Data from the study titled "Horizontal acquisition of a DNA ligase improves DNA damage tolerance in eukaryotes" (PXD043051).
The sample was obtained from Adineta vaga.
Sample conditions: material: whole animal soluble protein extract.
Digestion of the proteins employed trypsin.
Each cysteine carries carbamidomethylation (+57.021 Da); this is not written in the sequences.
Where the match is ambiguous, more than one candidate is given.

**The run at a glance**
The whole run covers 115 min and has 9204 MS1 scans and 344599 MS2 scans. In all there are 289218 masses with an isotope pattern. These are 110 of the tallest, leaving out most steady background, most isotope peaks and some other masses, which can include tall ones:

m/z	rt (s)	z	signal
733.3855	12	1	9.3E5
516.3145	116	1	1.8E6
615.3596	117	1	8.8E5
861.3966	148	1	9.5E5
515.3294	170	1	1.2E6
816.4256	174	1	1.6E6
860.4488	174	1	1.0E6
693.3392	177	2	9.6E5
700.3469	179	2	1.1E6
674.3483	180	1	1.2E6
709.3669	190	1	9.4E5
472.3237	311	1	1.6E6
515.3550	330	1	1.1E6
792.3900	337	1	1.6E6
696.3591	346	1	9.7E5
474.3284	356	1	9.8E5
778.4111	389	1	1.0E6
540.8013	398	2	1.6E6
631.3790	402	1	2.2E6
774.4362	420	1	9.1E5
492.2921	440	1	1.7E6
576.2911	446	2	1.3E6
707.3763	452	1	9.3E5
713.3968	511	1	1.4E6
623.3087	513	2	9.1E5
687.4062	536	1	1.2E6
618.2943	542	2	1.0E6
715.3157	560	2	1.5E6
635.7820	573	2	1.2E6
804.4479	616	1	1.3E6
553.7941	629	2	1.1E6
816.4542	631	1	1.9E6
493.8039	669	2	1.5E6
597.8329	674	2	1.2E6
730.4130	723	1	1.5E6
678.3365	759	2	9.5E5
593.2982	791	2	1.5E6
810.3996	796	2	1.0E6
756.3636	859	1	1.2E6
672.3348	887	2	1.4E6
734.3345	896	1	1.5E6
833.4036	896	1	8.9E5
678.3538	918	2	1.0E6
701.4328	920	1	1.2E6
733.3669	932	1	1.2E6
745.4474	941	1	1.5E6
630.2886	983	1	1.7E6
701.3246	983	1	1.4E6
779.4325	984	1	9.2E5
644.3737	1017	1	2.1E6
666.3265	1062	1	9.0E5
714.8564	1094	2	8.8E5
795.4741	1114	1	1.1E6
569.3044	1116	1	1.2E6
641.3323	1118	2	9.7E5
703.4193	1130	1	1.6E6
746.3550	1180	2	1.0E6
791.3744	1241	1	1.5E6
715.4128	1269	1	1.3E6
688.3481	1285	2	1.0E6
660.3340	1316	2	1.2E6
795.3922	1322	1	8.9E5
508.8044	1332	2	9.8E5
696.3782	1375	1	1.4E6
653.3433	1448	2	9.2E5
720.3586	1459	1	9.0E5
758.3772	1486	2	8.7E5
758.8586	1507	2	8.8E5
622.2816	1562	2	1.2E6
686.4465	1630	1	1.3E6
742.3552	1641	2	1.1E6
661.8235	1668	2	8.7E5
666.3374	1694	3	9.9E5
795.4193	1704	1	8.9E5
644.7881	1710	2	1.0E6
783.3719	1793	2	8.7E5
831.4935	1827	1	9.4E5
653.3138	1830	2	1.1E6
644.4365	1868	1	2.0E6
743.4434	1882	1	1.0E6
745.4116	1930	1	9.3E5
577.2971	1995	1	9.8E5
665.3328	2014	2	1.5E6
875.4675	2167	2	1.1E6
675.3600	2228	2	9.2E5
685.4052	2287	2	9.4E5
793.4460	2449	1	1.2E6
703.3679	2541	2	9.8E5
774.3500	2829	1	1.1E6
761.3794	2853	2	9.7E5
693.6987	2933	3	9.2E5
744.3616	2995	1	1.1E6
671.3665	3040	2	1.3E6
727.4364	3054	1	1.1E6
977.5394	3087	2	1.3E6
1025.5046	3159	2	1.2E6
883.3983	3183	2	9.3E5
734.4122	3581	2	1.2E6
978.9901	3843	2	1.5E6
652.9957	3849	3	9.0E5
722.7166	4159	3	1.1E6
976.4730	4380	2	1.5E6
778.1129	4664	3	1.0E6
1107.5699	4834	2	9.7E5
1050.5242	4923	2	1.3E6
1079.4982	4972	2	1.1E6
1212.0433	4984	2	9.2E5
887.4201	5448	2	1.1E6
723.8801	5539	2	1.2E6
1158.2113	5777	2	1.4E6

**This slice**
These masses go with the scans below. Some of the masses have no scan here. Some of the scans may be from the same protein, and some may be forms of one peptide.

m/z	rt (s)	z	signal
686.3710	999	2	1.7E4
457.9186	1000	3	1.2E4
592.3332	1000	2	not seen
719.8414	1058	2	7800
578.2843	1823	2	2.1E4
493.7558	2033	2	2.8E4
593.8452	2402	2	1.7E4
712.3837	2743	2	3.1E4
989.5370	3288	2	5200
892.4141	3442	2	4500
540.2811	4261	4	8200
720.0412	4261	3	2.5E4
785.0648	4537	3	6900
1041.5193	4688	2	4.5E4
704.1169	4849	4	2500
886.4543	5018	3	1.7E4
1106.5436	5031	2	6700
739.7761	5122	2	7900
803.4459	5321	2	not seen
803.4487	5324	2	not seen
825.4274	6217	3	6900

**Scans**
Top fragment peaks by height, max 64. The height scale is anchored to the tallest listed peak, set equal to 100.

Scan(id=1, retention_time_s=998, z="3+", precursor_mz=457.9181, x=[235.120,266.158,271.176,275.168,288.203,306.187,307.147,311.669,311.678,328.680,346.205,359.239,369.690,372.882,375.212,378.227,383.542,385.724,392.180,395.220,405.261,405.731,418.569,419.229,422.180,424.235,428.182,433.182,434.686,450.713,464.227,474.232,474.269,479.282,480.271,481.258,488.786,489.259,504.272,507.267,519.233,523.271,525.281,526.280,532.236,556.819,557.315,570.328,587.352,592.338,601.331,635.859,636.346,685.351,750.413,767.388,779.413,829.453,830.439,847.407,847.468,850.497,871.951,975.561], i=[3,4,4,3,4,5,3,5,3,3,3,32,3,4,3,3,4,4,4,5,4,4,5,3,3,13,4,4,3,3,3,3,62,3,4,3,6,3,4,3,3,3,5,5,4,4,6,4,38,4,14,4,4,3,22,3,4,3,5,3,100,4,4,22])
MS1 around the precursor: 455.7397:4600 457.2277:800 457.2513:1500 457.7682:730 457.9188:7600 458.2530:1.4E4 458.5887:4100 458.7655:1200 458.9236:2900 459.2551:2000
Ion assignments: y2-NH3 = 271.176; y2 = 288.203; b6++ = 311.669; y3 = 359.239; YLD internal = 392.180; y7++ = 424.235; y4 = 474.269; y8-H2O++ = 479.282; b5-H2O = 507.267; b5 = 525.281; HKPY internal = 526.280; y9++ = 556.819; y5-NH3 = 570.328; y5 = 587.352; y10++ = 592.338; y11++ = 635.859; y6 = 750.413; b7-H2O = 767.388; y7-H2O = 829.453; y7-NH3 = 830.439; y7 = 847.468; y8 = 975.561
Call: TSAHKPYLDAIR - very strong

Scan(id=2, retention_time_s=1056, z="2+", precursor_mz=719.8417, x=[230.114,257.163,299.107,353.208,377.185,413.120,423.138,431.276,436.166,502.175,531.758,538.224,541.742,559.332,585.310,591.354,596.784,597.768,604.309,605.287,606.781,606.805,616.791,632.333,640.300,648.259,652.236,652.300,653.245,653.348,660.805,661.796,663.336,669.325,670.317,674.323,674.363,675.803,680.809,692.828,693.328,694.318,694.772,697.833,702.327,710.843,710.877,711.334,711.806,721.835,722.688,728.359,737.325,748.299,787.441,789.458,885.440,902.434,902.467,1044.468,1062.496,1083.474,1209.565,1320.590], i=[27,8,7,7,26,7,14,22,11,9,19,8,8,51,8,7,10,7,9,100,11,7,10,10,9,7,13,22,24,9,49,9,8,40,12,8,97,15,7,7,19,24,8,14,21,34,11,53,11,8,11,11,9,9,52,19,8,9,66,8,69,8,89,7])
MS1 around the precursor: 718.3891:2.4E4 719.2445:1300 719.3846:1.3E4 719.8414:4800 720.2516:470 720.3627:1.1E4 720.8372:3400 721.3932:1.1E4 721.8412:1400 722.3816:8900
Ion assignments: b2 = 230.114; QK internal = 257.163; b3 = 377.185; y3 = 431.276; QFC internal = 436.166; y8++ = 531.758; y4 = 559.332; y9-NH3++ = 596.784; y9++ = 605.287; b5 = 652.236; y10-NH3++ = 660.805; y10++ = 669.325; y5 = 674.363; precursor-H2O++ = 710.843; precursor-NH3++ = 711.334; b6-NH3 = 748.299; y6 = 787.441; y7-NH3 = 885.440; y7 = 902.467; y8 = 1062.496; y9 = 1209.565; y10-NH3 = 1320.590
Call: TQFCDIDQQKR - very strong

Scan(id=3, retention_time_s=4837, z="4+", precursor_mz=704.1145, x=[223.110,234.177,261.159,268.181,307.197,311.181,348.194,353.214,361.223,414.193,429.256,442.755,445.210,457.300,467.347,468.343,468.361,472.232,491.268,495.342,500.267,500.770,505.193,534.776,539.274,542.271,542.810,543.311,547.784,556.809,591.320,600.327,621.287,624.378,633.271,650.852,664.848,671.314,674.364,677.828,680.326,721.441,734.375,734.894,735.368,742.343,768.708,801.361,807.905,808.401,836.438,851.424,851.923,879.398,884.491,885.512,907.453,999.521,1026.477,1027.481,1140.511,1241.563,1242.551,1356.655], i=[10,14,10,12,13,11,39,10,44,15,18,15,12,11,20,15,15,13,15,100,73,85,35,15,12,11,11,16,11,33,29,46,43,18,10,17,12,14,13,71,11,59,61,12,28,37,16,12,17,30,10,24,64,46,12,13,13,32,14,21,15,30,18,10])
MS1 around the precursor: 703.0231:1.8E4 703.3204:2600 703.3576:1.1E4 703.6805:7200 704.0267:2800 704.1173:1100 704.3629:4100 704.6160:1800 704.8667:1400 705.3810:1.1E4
Ion assignments: FL internal = 261.159; b2-NH3 = 268.181; ISF internal = 348.194; b6++ = 361.223; b7++ = 442.755; a4 = 467.347; b8-H2O++ = 491.268; b4 = 495.342; b8++ = 500.267; b8++ 13C = 500.770; PEYD internal = 505.193; y4 = 542.271; b9++ = 556.809; b10-H2O++ = 591.320; b10++ = 600.327; y10++ = 621.287; b11-H2O++ = 664.848; y5 = 671.314; y11++ = 677.828; b6 = 721.441; y12++ = 734.375; y6 = 742.343; y13++ = 807.905; y13++ 13C = 808.401; y14++ = 851.424; y7 = 879.398; b7 = 884.491; b8 = 999.521; y8 = 1026.477; y9 = 1140.511; y10 = 1241.563
Call: RKPIPEYDISFLITNFHAETMYK - very strong

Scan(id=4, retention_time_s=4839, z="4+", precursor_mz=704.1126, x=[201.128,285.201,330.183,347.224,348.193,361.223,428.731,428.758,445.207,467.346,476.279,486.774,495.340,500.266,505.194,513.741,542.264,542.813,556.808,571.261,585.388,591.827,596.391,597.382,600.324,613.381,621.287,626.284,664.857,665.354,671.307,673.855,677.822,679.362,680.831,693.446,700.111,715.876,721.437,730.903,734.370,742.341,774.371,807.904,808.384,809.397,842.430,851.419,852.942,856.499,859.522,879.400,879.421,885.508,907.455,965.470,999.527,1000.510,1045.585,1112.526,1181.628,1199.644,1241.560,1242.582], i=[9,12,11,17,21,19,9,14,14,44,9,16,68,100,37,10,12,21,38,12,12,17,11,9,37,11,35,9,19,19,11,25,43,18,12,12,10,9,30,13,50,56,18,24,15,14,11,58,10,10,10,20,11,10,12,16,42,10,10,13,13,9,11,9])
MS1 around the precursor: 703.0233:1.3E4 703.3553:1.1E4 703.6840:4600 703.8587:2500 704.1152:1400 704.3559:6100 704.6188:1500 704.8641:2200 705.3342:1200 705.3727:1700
The same precursor as scan 3 and at about the same time. The peaks in common include that scan's y6, y7, y10, y10++, y11++, y12++, y13++ and y14++.
Ion assignments: b2 = 285.201; ISF-H2O internal = 330.183; ISF internal = 348.193; b6++ = 361.223; a4 = 467.346; b4 = 495.340; b8++ = 500.266; PEYD internal = 505.194; y8++ = 513.741; y4 = 542.264; b9++ = 556.808; b10++ = 600.324; y10++ = 621.287; b11-H2O++ = 664.857; b11-H2O++ 13C = 665.354; y5 = 671.307; b11++ = 673.855; y11++ = 677.822; b6 = 721.437; y12++ = 734.370; y6 = 742.341; y13++ = 807.904; y14++ = 851.419; y7 = 879.400; y16++ = 965.470; b8 = 999.527; b10-H2O = 1181.628; b10 = 1199.644; y10 = 1241.560
Call: RKPIPEYDISFLITNFHAETMYK - very strong

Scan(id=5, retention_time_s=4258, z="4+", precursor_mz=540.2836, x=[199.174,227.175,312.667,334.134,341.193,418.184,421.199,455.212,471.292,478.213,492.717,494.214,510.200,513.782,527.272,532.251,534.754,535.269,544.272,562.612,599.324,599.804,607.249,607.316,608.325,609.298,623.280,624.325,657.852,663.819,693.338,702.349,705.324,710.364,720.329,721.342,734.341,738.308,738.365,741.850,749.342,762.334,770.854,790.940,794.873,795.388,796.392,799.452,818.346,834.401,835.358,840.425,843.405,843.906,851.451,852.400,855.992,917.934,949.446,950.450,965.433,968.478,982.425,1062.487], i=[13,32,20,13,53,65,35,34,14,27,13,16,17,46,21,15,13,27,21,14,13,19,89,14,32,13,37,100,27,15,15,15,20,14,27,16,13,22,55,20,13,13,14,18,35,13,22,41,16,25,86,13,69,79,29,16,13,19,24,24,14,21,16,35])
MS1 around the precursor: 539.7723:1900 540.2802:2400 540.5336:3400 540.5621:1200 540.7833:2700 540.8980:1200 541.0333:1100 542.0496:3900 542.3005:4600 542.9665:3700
Ion assignments: b2 = 227.175; y5++ = 312.667; y3 = 341.193; y4 = 527.272; y5 = 624.325; y6-NH3 = 721.342; y6 = 738.365
Call: LITFPNEGHALINNPWHGK - strong

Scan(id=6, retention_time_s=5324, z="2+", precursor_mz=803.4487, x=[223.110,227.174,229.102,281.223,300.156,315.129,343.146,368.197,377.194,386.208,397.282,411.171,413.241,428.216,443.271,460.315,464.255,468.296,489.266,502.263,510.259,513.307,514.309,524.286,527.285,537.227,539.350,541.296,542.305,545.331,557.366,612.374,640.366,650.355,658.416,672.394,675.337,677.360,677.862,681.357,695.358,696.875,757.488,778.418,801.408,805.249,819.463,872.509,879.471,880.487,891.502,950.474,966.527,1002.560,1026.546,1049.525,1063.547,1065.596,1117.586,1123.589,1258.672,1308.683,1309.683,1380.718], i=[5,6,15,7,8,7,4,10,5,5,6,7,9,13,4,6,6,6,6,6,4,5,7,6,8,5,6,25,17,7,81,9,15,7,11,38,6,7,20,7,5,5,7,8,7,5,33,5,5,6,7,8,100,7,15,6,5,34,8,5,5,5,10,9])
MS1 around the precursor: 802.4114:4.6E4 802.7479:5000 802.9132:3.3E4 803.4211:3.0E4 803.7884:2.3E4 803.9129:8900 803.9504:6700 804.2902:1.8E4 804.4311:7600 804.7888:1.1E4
Ion assignments: b2 = 227.174; LAD internal = 300.156; ADQ internal = 315.129; b4 = 413.241; LADQ internal = 428.216; y4 = 460.315; y5-H2O = 539.350; b5 = 541.296; y5 = 557.366; a6 = 612.374; b6 = 640.366; y6 = 672.394; y12-H2O++ = 681.357; y7 = 819.463; y8 = 966.527; b9 = 1049.525; y9 = 1065.596; y11 = 1308.683
Call: LLADQVFFDPSLLK - very strong

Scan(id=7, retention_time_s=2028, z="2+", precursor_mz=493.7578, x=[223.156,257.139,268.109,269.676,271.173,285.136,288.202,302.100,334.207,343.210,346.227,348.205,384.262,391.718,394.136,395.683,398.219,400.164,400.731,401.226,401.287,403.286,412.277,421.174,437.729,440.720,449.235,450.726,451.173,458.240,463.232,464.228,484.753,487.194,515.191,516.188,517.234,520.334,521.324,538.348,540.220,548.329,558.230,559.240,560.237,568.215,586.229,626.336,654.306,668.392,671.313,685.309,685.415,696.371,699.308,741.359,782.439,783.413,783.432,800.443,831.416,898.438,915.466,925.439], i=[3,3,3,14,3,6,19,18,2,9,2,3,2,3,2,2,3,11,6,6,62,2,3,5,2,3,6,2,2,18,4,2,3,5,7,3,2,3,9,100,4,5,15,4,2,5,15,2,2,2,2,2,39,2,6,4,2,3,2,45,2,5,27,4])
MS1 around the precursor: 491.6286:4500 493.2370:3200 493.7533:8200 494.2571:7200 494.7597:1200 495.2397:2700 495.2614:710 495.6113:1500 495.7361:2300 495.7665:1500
Ion assignments: FH-CO internal = 257.139; y4++ = 269.676; y2-NH3 = 271.173; FH internal = 285.136; y2 = 288.202; b3 = 302.100; y5++ = 343.210; y3-NH3 = 384.262; y6-H2O++ = 391.718; FHI internal = 398.219; DFH internal = 400.164; y6++ = 400.731; y3 = 401.287; y7-H2O++ = 449.235; y7++ = 458.240; precursor-H2O++ = 484.753; DDFH internal = 515.191; y4-H2O = 520.334; y4-NH3 = 521.324; y4 = 538.348; a5 = 558.230; b5-H2O = 568.215; b5 = 586.229; y5-NH3 = 668.392; a6 = 671.313; y5 = 685.415; b6 = 699.308; y6-H2O = 782.439; y6-NH3 = 783.413; y6 = 800.443; y7-NH3 = 898.438; y7 = 915.466
Call: ADDFHILR - very strong

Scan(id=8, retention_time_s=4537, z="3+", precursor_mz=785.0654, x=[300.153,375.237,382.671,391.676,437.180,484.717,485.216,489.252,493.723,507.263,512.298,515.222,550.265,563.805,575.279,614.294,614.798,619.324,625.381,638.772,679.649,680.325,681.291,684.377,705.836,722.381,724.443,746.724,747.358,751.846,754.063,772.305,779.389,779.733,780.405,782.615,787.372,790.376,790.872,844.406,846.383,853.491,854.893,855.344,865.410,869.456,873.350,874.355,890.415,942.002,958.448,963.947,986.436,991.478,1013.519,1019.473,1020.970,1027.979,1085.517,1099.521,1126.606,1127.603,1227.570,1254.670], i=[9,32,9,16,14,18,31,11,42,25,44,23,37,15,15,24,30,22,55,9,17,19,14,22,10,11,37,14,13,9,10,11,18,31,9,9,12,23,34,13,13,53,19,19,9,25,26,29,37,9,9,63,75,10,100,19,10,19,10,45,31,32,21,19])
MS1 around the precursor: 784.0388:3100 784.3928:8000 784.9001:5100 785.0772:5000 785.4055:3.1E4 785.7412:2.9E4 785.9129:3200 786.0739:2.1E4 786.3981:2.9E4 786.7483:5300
Ion assignments: y3 = 375.237; b7++ = 437.180; b8-H2O++ = 484.717; b8-NH3++ = 485.216; b8++ = 493.723; y8++ = 507.263; y4 = 512.298; b4 = 515.222; b9++ = 550.265; y9++ = 563.805; b10++ = 614.294; b10++ 13C = 614.798; y10-NH3++ = 619.324; y5 = 625.381; y11++ = 684.377; y6 = 724.443; y18+++ = 746.724; b6 = 772.305; precursor-NH3+++ = 779.389; y7 = 853.491; b7-H2O = 855.344; b7 = 873.350; b7 13C = 874.355; a8 = 958.448; b8 = 986.436; y8 = 1013.519; b9 = 1099.521; y9 = 1126.606; y9 13C = 1127.603; b10 = 1227.570; y10 = 1254.670
Call: DRNEPCTIIQICEVIHSIR - very strong

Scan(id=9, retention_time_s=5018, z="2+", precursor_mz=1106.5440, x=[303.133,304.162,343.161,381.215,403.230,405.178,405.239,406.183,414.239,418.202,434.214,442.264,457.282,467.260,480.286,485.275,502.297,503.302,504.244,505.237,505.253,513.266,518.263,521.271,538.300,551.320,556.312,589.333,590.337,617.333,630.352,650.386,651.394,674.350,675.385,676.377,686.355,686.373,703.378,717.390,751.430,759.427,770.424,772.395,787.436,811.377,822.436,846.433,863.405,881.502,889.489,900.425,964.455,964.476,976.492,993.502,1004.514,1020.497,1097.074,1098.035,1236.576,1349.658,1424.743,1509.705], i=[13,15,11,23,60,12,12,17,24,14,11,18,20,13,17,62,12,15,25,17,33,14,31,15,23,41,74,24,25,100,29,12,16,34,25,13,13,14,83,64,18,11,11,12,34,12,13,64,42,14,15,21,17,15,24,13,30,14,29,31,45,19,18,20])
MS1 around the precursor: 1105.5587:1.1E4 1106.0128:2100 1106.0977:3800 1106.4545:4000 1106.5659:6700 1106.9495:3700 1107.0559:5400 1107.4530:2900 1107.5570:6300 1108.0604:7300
Ion assignments: y2 = 304.162; y3 = 403.230; b4 = 414.239; b5-H2O = 467.260; b5 = 485.275; y4 = 502.297; b6-H2O = 538.300; b6 = 556.312; y5 = 630.352; a7 = 675.385; b7-NH3 = 686.355; b7 = 703.378; y6 = 717.390; y7 = 846.433; b8 = 863.405; b9 = 976.492; y8 = 993.502; y17++ = 1020.497; precursor-NH3++ = 1098.035; y10 = 1236.576; y11 = 1349.658; y12 = 1509.705
Call: ATLQAAFCIENFESQVVER - very strong
Likely also present: VGFEAIGLTDSQLQTVAVYAK [z=2] - y3 = 381.215; b5 = 504.244; y5 = 551.320; b6 = 617.333; y6 = 650.386; b7 = 674.350; y7 = 751.430; b8 = 787.436

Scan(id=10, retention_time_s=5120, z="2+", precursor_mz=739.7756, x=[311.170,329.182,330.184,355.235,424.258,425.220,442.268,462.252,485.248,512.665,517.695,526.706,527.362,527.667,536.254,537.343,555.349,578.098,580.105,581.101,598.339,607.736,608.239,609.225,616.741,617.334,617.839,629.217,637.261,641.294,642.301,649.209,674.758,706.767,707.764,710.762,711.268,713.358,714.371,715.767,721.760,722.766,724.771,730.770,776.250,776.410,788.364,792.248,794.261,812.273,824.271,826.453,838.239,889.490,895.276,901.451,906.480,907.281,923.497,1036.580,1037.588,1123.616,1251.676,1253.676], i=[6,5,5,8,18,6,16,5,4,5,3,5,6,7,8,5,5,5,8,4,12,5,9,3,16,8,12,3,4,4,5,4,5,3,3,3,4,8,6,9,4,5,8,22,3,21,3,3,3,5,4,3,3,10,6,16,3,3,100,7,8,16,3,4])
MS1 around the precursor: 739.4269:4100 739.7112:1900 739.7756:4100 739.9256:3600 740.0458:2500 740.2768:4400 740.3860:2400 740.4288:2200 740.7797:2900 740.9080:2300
Ion assignments: no assignments
Call: unknown
Some peaks fit a peptide that may have been co-isolated: ILQSLPIDIYFR [z=2] - b3 = 355.235; b4 = 442.268; y3 = 485.248; b5 = 555.349; y4 = 598.339; y5 = 713.358; y7 = 923.497; y8 = 1036.580; y9 = 1123.616; y10 = 1251.676

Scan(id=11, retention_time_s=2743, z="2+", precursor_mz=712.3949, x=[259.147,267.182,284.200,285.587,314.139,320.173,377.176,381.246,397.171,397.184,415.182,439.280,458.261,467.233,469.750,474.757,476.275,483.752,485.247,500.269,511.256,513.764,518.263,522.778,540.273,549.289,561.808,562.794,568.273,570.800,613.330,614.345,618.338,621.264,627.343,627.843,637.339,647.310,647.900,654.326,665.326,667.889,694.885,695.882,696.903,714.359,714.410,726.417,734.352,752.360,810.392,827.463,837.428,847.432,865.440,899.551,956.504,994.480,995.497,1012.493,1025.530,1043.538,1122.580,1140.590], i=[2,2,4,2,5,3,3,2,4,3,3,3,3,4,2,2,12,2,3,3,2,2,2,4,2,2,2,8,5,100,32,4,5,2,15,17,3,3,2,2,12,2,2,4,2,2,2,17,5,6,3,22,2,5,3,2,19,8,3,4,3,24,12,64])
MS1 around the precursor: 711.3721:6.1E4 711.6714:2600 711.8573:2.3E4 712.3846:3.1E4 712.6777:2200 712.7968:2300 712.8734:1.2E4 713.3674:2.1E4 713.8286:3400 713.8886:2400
Ion assignments: b3 = 284.200; b4 = 381.246; PSET internal = 415.182; y4-H2O = 458.261; y8-H2O++ = 469.750; b9++ = 474.757; y4 = 476.275; y9-NH3++ = 513.764; y10++ = 570.800; y5 = 613.330; y11-H2O++ = 618.338; y11++ = 627.343; y11++ 13C = 627.843; PSETIH internal = 665.326; y6 = 726.417; y7 = 827.463; y8 = 956.504; y9-H2O = 1025.530; y9 = 1043.538; y10-H2O = 1122.580; y10 = 1140.590
Call: GILPSETIHSLEK - very strong

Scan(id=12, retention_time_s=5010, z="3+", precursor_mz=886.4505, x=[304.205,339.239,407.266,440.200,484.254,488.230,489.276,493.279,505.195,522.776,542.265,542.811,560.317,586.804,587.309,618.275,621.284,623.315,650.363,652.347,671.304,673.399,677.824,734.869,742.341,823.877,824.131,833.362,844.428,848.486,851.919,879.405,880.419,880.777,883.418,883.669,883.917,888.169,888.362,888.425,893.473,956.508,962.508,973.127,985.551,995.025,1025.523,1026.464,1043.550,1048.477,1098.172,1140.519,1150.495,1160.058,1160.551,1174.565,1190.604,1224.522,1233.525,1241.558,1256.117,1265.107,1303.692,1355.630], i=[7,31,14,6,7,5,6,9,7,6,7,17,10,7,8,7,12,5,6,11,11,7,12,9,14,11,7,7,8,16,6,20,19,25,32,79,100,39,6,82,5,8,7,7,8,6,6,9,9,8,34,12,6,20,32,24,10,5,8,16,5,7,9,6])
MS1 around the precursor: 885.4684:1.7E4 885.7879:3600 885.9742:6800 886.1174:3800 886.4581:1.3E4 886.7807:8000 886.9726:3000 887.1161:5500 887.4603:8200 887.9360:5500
Relative to scan 4, this peptide measures about 156.09 Da lighter. Shared peaks include that scan's y4, y5, y6, y7, y10, y10++ and y11++. Shifted by that mass: that scan's b4 to 339.239 (b3 here), b10 to 1043.550 (b9 here).
Ion assignments: b3 = 339.239; y7++ = 440.200; PEYD internal = 505.195; y4 = 542.265; b10-H2O++ = 586.804; b10-H2O++ 13C = 587.309; PEYDI internal = 618.275; y10++ = 621.284; b11++ = 652.347; y5 = 671.304; y11++ = 677.824; y6 = 742.341; y7 = 879.405; precursor-NH3+++ = 880.777; b8 = 956.508; b9-H2O = 1025.523; y8 = 1026.464; b9 = 1043.550; y9 = 1140.519; y19++ = 1160.058; y19++ 13C = 1160.551; b20++ = 1174.565; b10 = 1190.604; y10-NH3 = 1224.522; y10 = 1241.558; b21++ = 1256.117; y21++ = 1265.107; b11 = 1303.692
Call: KPIPEYDISFLITNFHAETMYK - very strong

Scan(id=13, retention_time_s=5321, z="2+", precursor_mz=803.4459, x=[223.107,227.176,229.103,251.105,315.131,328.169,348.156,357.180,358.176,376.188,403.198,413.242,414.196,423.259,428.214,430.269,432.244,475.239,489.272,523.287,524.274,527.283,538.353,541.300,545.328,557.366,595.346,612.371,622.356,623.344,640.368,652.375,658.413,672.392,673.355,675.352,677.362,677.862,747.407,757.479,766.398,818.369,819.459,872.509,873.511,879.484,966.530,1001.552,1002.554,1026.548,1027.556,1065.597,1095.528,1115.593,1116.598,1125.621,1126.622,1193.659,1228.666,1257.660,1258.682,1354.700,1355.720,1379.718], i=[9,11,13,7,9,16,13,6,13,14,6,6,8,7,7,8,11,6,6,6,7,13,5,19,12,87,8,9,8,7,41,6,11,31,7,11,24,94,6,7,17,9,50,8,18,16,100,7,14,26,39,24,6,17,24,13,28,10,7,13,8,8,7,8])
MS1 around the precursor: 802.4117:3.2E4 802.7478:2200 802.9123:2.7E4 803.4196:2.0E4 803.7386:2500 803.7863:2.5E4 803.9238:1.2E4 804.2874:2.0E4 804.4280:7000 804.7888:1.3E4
The same precursor as scan 6 and at about the same time. Shared peaks include scan 6's b4, b5, b6, y5, y6, y7, y8 and y9.
Ion assignments: b2 = 227.176; ADQ internal = 315.131; b4 = 413.242; ADQV internal = 414.196; LADQ internal = 428.214; b5-H2O = 523.287; b5-NH3 = 524.274; b5 = 541.300; y5 = 557.366; a6 = 612.371; b6-H2O = 622.356; b6-NH3 = 623.344; b6 = 640.368; y6 = 672.392; y7 = 819.459; y8 = 966.530; y9 = 1065.597; y10 = 1193.659; y12 = 1379.718
Call: LLADQVFFDPSLLK - very strong
Likely also present: SYPMVFLDDIYLK [z=2] - b2 = 251.105; b3 = 348.156; y3 = 423.259; y6 = 766.398; y7 = 879.484; y8 = 1026.548; y9 = 1125.621

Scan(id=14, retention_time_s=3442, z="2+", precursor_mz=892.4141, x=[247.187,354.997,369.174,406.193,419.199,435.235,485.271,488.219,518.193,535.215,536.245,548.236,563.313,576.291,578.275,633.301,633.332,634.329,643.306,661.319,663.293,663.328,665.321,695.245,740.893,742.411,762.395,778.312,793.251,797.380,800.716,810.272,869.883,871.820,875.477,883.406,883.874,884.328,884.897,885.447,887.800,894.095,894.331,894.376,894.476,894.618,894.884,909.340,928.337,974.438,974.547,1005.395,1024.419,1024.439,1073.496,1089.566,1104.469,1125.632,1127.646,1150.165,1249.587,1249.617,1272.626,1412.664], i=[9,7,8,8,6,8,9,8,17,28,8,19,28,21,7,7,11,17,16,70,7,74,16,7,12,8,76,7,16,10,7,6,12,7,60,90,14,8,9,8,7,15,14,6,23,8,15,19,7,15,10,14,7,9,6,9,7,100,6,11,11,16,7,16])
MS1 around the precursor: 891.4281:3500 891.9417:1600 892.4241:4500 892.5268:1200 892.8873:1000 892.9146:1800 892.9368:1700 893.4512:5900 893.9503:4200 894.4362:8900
Ion assignments: CDVI internal = 488.219; b4-NH3 = 518.193; b4 = 535.215; y4 = 576.291; y5 = 663.328; b5 = 695.245; y6 = 762.395; b6-NH3 = 793.251; b6 = 810.272; y7 = 875.477; precursor-H2O++ = 883.406; b7 = 909.340; y8 = 974.547; b8-NH3 = 1005.395; y9 = 1089.566; b9-NH3 = 1104.469; y11 = 1412.664
Call: QNEYCDVIVSQICR - very strong

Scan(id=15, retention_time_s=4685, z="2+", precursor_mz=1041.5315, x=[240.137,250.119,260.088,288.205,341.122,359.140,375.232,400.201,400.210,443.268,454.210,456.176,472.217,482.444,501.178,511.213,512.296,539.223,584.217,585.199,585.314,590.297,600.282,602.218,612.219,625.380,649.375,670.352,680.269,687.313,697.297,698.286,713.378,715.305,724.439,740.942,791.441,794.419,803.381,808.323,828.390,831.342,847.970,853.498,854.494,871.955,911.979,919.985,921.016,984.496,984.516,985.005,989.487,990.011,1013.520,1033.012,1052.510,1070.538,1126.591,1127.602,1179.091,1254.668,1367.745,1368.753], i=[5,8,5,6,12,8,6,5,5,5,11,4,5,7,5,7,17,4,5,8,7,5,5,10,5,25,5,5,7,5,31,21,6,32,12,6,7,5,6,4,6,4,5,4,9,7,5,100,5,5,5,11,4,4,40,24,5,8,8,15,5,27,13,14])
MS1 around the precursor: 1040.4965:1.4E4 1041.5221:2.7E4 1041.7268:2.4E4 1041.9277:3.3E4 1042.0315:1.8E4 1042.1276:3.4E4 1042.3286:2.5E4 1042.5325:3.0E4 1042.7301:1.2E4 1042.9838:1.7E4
Relative to scan 8, this peptide measures about 271.13 Da lighter. Shared peaks include that scan's y3, y4, y5, y6, y7, y8, y9 and y10. Shifted by that mass: that scan's b6 to 501.178 (b4 here), b7 to 602.218 (b5 here), b8 to 715.305 (b6 here), b9 to 828.390 (b7 here).
Ion assignments: y2 = 288.205; PCT internal = 359.140; y3 = 375.232; b4 = 501.178; y4 = 512.296; b5-H2O = 584.217; b5-NH3 = 585.199; b5 = 602.218; y5 = 625.380; a6 = 687.313; b6-H2O = 697.297; b6-NH3 = 698.286; b6 = 715.305; y6 = 724.439; y13++ = 791.441; b7 = 828.390; y7 = 853.498; y15++ = 919.985; y16++ = 984.496; y16++ 13C = 985.005; y8 = 1013.520; precursor-NH3++ = 1033.012; b9-NH3 = 1052.510; y9 = 1126.591; y10 = 1254.668; y11 = 1367.745; y11 13C = 1368.753
Call: NEPCTIIQICEVIHSIR - very strong

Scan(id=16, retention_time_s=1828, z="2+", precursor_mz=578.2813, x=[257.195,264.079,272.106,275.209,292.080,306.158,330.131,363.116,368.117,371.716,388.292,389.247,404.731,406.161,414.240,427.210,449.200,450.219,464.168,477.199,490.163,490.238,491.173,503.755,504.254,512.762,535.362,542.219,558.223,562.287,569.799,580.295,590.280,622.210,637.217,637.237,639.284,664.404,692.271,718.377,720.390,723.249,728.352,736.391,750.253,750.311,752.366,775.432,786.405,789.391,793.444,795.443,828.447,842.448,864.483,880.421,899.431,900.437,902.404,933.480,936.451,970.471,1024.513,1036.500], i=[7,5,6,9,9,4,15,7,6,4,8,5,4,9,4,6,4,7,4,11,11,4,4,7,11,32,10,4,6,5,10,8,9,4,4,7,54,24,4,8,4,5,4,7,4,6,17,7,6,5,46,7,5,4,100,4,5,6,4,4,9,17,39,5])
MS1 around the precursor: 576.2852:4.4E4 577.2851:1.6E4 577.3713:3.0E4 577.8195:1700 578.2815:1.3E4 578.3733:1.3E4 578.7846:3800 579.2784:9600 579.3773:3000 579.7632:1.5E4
Ion assignments: y2-H2O = 257.195; y2 = 275.209; b2 = 292.080; AEE internal = 330.131; b3 = 363.116; y3 = 388.292; EEF internal = 406.161; AEEF internal = 477.199; CAEE internal = 490.163; y8-H2O++ = 503.755; y8-NH3++ = 504.254; y8++ = 512.762; y4 = 535.362; y5 = 664.404; b6-H2O = 750.253; y6-H2O = 775.432; y6 = 793.444; y7 = 864.483; y8 = 1024.513
Call: MCAEEFLKK - very strong

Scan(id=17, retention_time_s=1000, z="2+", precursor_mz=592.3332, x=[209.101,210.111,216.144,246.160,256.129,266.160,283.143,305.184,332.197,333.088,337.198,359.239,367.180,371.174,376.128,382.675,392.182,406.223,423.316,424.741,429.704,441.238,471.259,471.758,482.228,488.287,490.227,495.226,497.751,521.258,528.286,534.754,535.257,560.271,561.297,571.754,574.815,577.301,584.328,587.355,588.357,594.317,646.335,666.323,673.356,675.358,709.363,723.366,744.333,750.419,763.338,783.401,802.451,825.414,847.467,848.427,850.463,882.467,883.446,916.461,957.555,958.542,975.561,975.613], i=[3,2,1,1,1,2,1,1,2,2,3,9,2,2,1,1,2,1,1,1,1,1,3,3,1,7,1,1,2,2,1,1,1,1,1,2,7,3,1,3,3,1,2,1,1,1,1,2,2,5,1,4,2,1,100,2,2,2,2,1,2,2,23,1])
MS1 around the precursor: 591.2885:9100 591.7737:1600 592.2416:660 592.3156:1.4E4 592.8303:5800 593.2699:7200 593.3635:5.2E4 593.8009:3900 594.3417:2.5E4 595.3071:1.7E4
Relative to scan 1, this peptide measures about 188.08 Da lighter. Shared peaks include scan 1's y3, y5, y6, y7 and y8. Shifted by that mass: that scan's b5 to 337.198 (b3 here).
Ion assignments: b2 = 209.101; HK internal = 266.160; b3 = 337.198; y3 = 359.239; YLD internal = 392.182; y8++ = 488.287; PYLDA internal = 560.271; y5 = 587.355; PYLDAI internal = 673.356; y6 = 750.419; b7 = 825.414; y7 = 847.467; y8-H2O = 957.555; y8-NH3 = 958.542; y8 = 975.561
Call: AHKPYLDAIR - very strong

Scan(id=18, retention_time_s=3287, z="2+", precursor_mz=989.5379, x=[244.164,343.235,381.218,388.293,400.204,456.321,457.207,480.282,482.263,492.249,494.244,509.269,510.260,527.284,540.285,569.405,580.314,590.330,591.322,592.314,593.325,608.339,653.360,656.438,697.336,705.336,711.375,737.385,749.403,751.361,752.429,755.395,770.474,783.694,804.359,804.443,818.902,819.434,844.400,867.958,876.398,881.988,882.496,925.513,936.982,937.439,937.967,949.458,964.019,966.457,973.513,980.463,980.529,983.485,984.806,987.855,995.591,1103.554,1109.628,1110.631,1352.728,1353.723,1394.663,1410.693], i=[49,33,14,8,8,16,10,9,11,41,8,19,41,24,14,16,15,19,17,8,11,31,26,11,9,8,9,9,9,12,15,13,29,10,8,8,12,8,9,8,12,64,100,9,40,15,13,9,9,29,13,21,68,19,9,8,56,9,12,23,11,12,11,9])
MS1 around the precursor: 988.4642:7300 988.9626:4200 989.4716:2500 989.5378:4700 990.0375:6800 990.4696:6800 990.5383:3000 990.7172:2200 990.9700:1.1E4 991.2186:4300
Ion assignments: y2 = 244.164; y3 = 343.235; y4 = 456.321; VENN internal = 457.207; b5-H2O = 509.269; b5-NH3 = 510.260; b5 = 527.284; y5 = 569.405; b6-H2O = 608.339; PQNSII internal = 653.360; y6 = 656.438; b7-H2O = 737.385; b7 = 755.395; y7 = 770.474; y16++ = 881.988; y16++ 13C = 882.496; y17++ = 925.513; b9-NH3 = 966.457; precursor-H2O++ = 980.529; b9 = 983.485; y9 = 995.591; y10 = 1109.628; y12 = 1352.728; y12 13C = 1353.723
Call: QSPLTVENNPQNSIIVPK - very strong

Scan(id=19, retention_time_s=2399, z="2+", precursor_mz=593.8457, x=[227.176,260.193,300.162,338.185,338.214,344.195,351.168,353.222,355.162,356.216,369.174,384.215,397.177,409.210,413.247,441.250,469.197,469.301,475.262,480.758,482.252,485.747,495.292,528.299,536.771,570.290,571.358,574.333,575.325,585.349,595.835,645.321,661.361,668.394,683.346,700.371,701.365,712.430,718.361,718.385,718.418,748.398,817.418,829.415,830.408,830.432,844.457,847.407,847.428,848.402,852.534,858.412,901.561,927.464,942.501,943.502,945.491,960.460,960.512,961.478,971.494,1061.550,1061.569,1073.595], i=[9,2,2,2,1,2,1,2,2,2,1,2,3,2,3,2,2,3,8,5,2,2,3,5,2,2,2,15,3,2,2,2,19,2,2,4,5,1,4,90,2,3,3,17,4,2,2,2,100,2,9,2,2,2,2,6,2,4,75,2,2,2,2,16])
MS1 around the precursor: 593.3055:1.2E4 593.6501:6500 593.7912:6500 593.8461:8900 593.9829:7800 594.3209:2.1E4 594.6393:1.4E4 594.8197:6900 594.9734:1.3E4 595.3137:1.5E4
Ion assignments: b2 = 227.176; y3-NH3 = 344.195; LIE internal = 356.216; b4 = 469.301; y4 = 475.262; y9++ = 480.758; y10-H2O++ = 528.299; y5 = 574.333; y6 = 661.361; y7-H2O = 700.371; y7-NH3 = 701.365; b7 = 712.430; y7 = 718.385; y8-H2O = 829.415; y8-NH3 = 830.408; y8 = 847.428; y9-H2O = 942.501; y9 = 960.512; y10 = 1073.595
Call: ILIEGSVNSVR - very strong

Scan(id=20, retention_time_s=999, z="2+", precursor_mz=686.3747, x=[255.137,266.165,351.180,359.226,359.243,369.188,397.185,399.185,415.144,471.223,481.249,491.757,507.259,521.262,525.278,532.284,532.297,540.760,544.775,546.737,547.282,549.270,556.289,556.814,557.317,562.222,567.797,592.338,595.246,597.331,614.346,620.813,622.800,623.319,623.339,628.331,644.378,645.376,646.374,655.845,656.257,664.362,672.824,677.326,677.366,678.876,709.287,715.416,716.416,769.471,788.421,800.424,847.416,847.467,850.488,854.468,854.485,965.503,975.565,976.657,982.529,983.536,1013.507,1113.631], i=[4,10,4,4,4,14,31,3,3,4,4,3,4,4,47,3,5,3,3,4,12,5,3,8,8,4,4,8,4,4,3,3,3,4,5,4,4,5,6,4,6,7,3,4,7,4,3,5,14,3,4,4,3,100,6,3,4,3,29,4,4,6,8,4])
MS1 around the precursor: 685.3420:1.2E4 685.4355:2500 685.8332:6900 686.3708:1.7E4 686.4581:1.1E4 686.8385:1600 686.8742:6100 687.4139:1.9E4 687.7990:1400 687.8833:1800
The same neutral mass as scan 1, at another charge and at about the same time. Recurring here: that scan's b5, y3, y7, y8, y9++ and y10++.
Ion assignments: HK internal = 266.165; y3 = 359.243; a4 = 369.188; b4 = 397.185; b9++ = 507.259; b5 = 525.278; y9++ = 556.814; y9++ 13C = 557.317; y10++ = 592.338; precursor-H2O++ = 677.366; y7 = 847.467; y8 = 975.565; b9 = 1013.507
Call: TSAHKPYLDAIR - strong

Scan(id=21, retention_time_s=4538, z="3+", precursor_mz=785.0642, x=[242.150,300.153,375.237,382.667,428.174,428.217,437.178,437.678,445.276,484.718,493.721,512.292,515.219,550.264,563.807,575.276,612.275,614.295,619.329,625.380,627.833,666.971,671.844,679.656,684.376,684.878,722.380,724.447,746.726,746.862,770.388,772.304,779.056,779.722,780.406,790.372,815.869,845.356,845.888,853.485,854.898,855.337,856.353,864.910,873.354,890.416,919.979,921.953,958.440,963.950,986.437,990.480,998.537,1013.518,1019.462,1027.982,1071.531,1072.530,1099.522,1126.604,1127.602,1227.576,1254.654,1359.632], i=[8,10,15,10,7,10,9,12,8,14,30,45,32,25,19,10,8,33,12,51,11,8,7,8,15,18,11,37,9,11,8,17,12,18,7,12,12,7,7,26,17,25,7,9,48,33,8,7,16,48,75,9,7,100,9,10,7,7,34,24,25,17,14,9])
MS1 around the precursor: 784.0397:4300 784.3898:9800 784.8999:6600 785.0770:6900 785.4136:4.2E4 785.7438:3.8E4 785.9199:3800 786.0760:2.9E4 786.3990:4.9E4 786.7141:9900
Same precursor as scan 8 and at about the same time. Shared peaks include scan 8's y6, y7, y8, y9, y9++, y10, y11++ and y18+++.
Ion assignments: IQ internal = 242.150; y3 = 375.237; b7-H2O++ = 428.174; b7++ = 437.178; b8-H2O++ = 484.718; b8++ = 493.721; y4 = 512.292; b4 = 515.219; b9++ = 550.264; y9++ = 563.807; b5 = 612.275; b10++ = 614.295; y10-NH3++ = 619.329; y5 = 625.380; y10++ = 627.833; y11++ = 684.376; y11++ 13C = 684.878; y6 = 724.447; y18+++ = 746.726; b6 = 772.304; precursor-H2O+++ = 779.056; a7 = 845.356; y7 = 853.485; b7-H2O = 855.337; b14++ = 864.910; b7 = 873.354; y15++ = 919.979; a8 = 958.440; b8 = 986.437; y8 = 1013.518; a9 = 1071.531; a9 13C = 1072.530; b9 = 1099.522; y9 = 1126.604; y9 13C = 1127.602; b10 = 1227.576; y10 = 1254.654
Call: DRNEPCTIIQICEVIHSIR - very strong

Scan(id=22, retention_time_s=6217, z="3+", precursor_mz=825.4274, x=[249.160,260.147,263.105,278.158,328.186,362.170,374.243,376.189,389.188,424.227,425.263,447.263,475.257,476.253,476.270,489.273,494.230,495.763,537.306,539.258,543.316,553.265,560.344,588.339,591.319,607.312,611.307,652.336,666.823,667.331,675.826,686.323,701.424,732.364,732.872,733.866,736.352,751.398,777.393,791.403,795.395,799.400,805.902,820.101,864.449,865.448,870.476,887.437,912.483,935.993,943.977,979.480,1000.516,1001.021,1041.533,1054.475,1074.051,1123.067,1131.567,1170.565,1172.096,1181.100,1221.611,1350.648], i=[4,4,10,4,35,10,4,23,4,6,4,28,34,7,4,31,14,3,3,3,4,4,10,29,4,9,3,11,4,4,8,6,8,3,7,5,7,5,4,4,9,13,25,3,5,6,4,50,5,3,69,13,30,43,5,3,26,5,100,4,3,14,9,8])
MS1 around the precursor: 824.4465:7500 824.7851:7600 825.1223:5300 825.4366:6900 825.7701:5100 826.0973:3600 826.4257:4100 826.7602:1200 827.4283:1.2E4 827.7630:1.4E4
Ion assignments: DF internal = 263.105; y2 = 278.158; b3 = 328.186; VDF internal = 362.170; FII internal = 374.243; DFI internal = 376.189; y3-H2O = 389.188; a4 = 447.263; b4 = 475.257; DFII internal = 489.273; y4 = 494.230; FIIY internal = 537.306; YFLE internal = 553.265; a5 = 560.344; b5 = 588.339; y5 = 607.312; y10++ = 611.307; y11-H2O++ = 666.823; y11-H2O++ 13C = 667.331; y11++ = 675.826; b6 = 701.424; y12++ = 732.364; y6 = 736.352; y13++ = 805.902; y7 = 864.449; y14++ = 887.437; y15++ = 943.977; y8 = 979.480; y16++ = 1000.516; y16++ 13C = 1001.021; y17++ = 1074.051; y18-NH3++ = 1123.067; y18++ = 1131.567; y19-H2O++ = 1172.096; y19++ = 1181.100; y10 = 1221.611; y11 = 1350.648
Call: LVDFIIYFLEEIDKEISEMK - very strong

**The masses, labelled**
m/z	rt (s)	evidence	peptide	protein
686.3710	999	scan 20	TSAHKPYLDAIR	Actin-related protein 2/3 complex subunit 4 (A0A813M7N7)
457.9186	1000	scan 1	TSAHKPYLDAIR	Actin-related protein 2/3 complex subunit 4 (A0A813M7N7)
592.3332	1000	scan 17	AHKPYLDAIR	Actin-related protein 2/3 complex subunit 4 (A0A813M7N7)
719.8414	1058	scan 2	TQFCDIDQQKR	Deoxyribonuclease TATDN1 (A0A814K561)
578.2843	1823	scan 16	MCAEEFLKK	Actin-related protein 2/3 complex subunit 4 (A0A813M7N7)
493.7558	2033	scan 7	ADDFHILR	Actin-related protein 2/3 complex subunit 4 (A0A813M7N7)
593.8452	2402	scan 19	ILIEGSVNSVR	Actin-related protein 2/3 complex subunit 4 (A0A813M7N7)
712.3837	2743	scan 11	GILPSETIHSLEK	a variant or close relative of GPI transamidase component PIG-S (A0A814URZ8)
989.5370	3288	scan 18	QSPLTVENNPQNSIIVPK	GPI transamidase component PIG-S (A0A814URZ8)
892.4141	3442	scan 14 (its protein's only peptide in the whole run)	QNEYCDVIVSQICR	Anti-proliferative protein domain-containing protein (A0A813SE87) (rests on one peptide)
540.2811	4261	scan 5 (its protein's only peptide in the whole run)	LITFPNEGHALINNPWHGK	Peptidase S9 prolyl oligopeptidase catalytic domain-containing protein (A0A814VG58) (rests on one peptide)
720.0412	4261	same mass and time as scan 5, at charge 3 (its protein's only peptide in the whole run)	LITFPNEGHALINNPWHGK	Peptidase S9 prolyl oligopeptidase catalytic domain-containing protein (A0A814VG58) (rests on one peptide)
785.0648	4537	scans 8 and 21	DRNEPCTIIQICEVIHSIR	Deoxyribonuclease TATDN1 (A0A814K561)
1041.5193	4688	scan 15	NEPCTIIQICEVIHSIR	Deoxyribonuclease TATDN1 (A0A814K561)
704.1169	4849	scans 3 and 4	RKPIPEYDISFLITNFHAETMYK	Actin-related protein 2/3 complex subunit 4 (A0A813M7N7)
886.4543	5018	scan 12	KPIPEYDISFLITNFHAETMYK	Actin-related protein 2/3 complex subunit 4 (A0A813M7N7)
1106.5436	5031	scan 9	ATLQAAFCIENFESQVVER	Actin-related protein 2/3 complex subunit 4 (A0A813M7N7)
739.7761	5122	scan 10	no label	-
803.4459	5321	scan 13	LLADQVFFDPSLLK	GPI transamidase component PIG-S (A0A814URZ8)
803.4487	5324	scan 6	LLADQVFFDPSLLK	GPI transamidase component PIG-S (A0A814URZ8)
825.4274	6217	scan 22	LVDFIIYFLEEIDKEISEMK	Actin-related protein 2/3 complex subunit 4 (A0A813M7N7)

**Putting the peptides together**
- Scans 1, 3, 4, 7, 9, 12, 16, 17, 19, 20 and 22: 9 peptides of Actin-related protein 2/3 complex subunit 4 (EDS130_LOCUS109, A0A813M7N7, Adineta ricciae). These scans cover residues 9-39, 68-78, 105-135, 138-157 and 166-174 of its 176 residues.
- Scans 2, 8, 15 and 21: 3 peptides of Deoxyribonuclease TATDN1 (EDS130_LOCUS17194, A0A814K561, Adineta ricciae). These scans cover residues 116-126 and 257-275 of its 300 residues.
- Scans 6, 11, 13 and 18: 3 peptides of GPI transamidase component PIG-S (EDS130_LOCUS23959, A0A814URZ8, Adineta ricciae) or of its close relatives.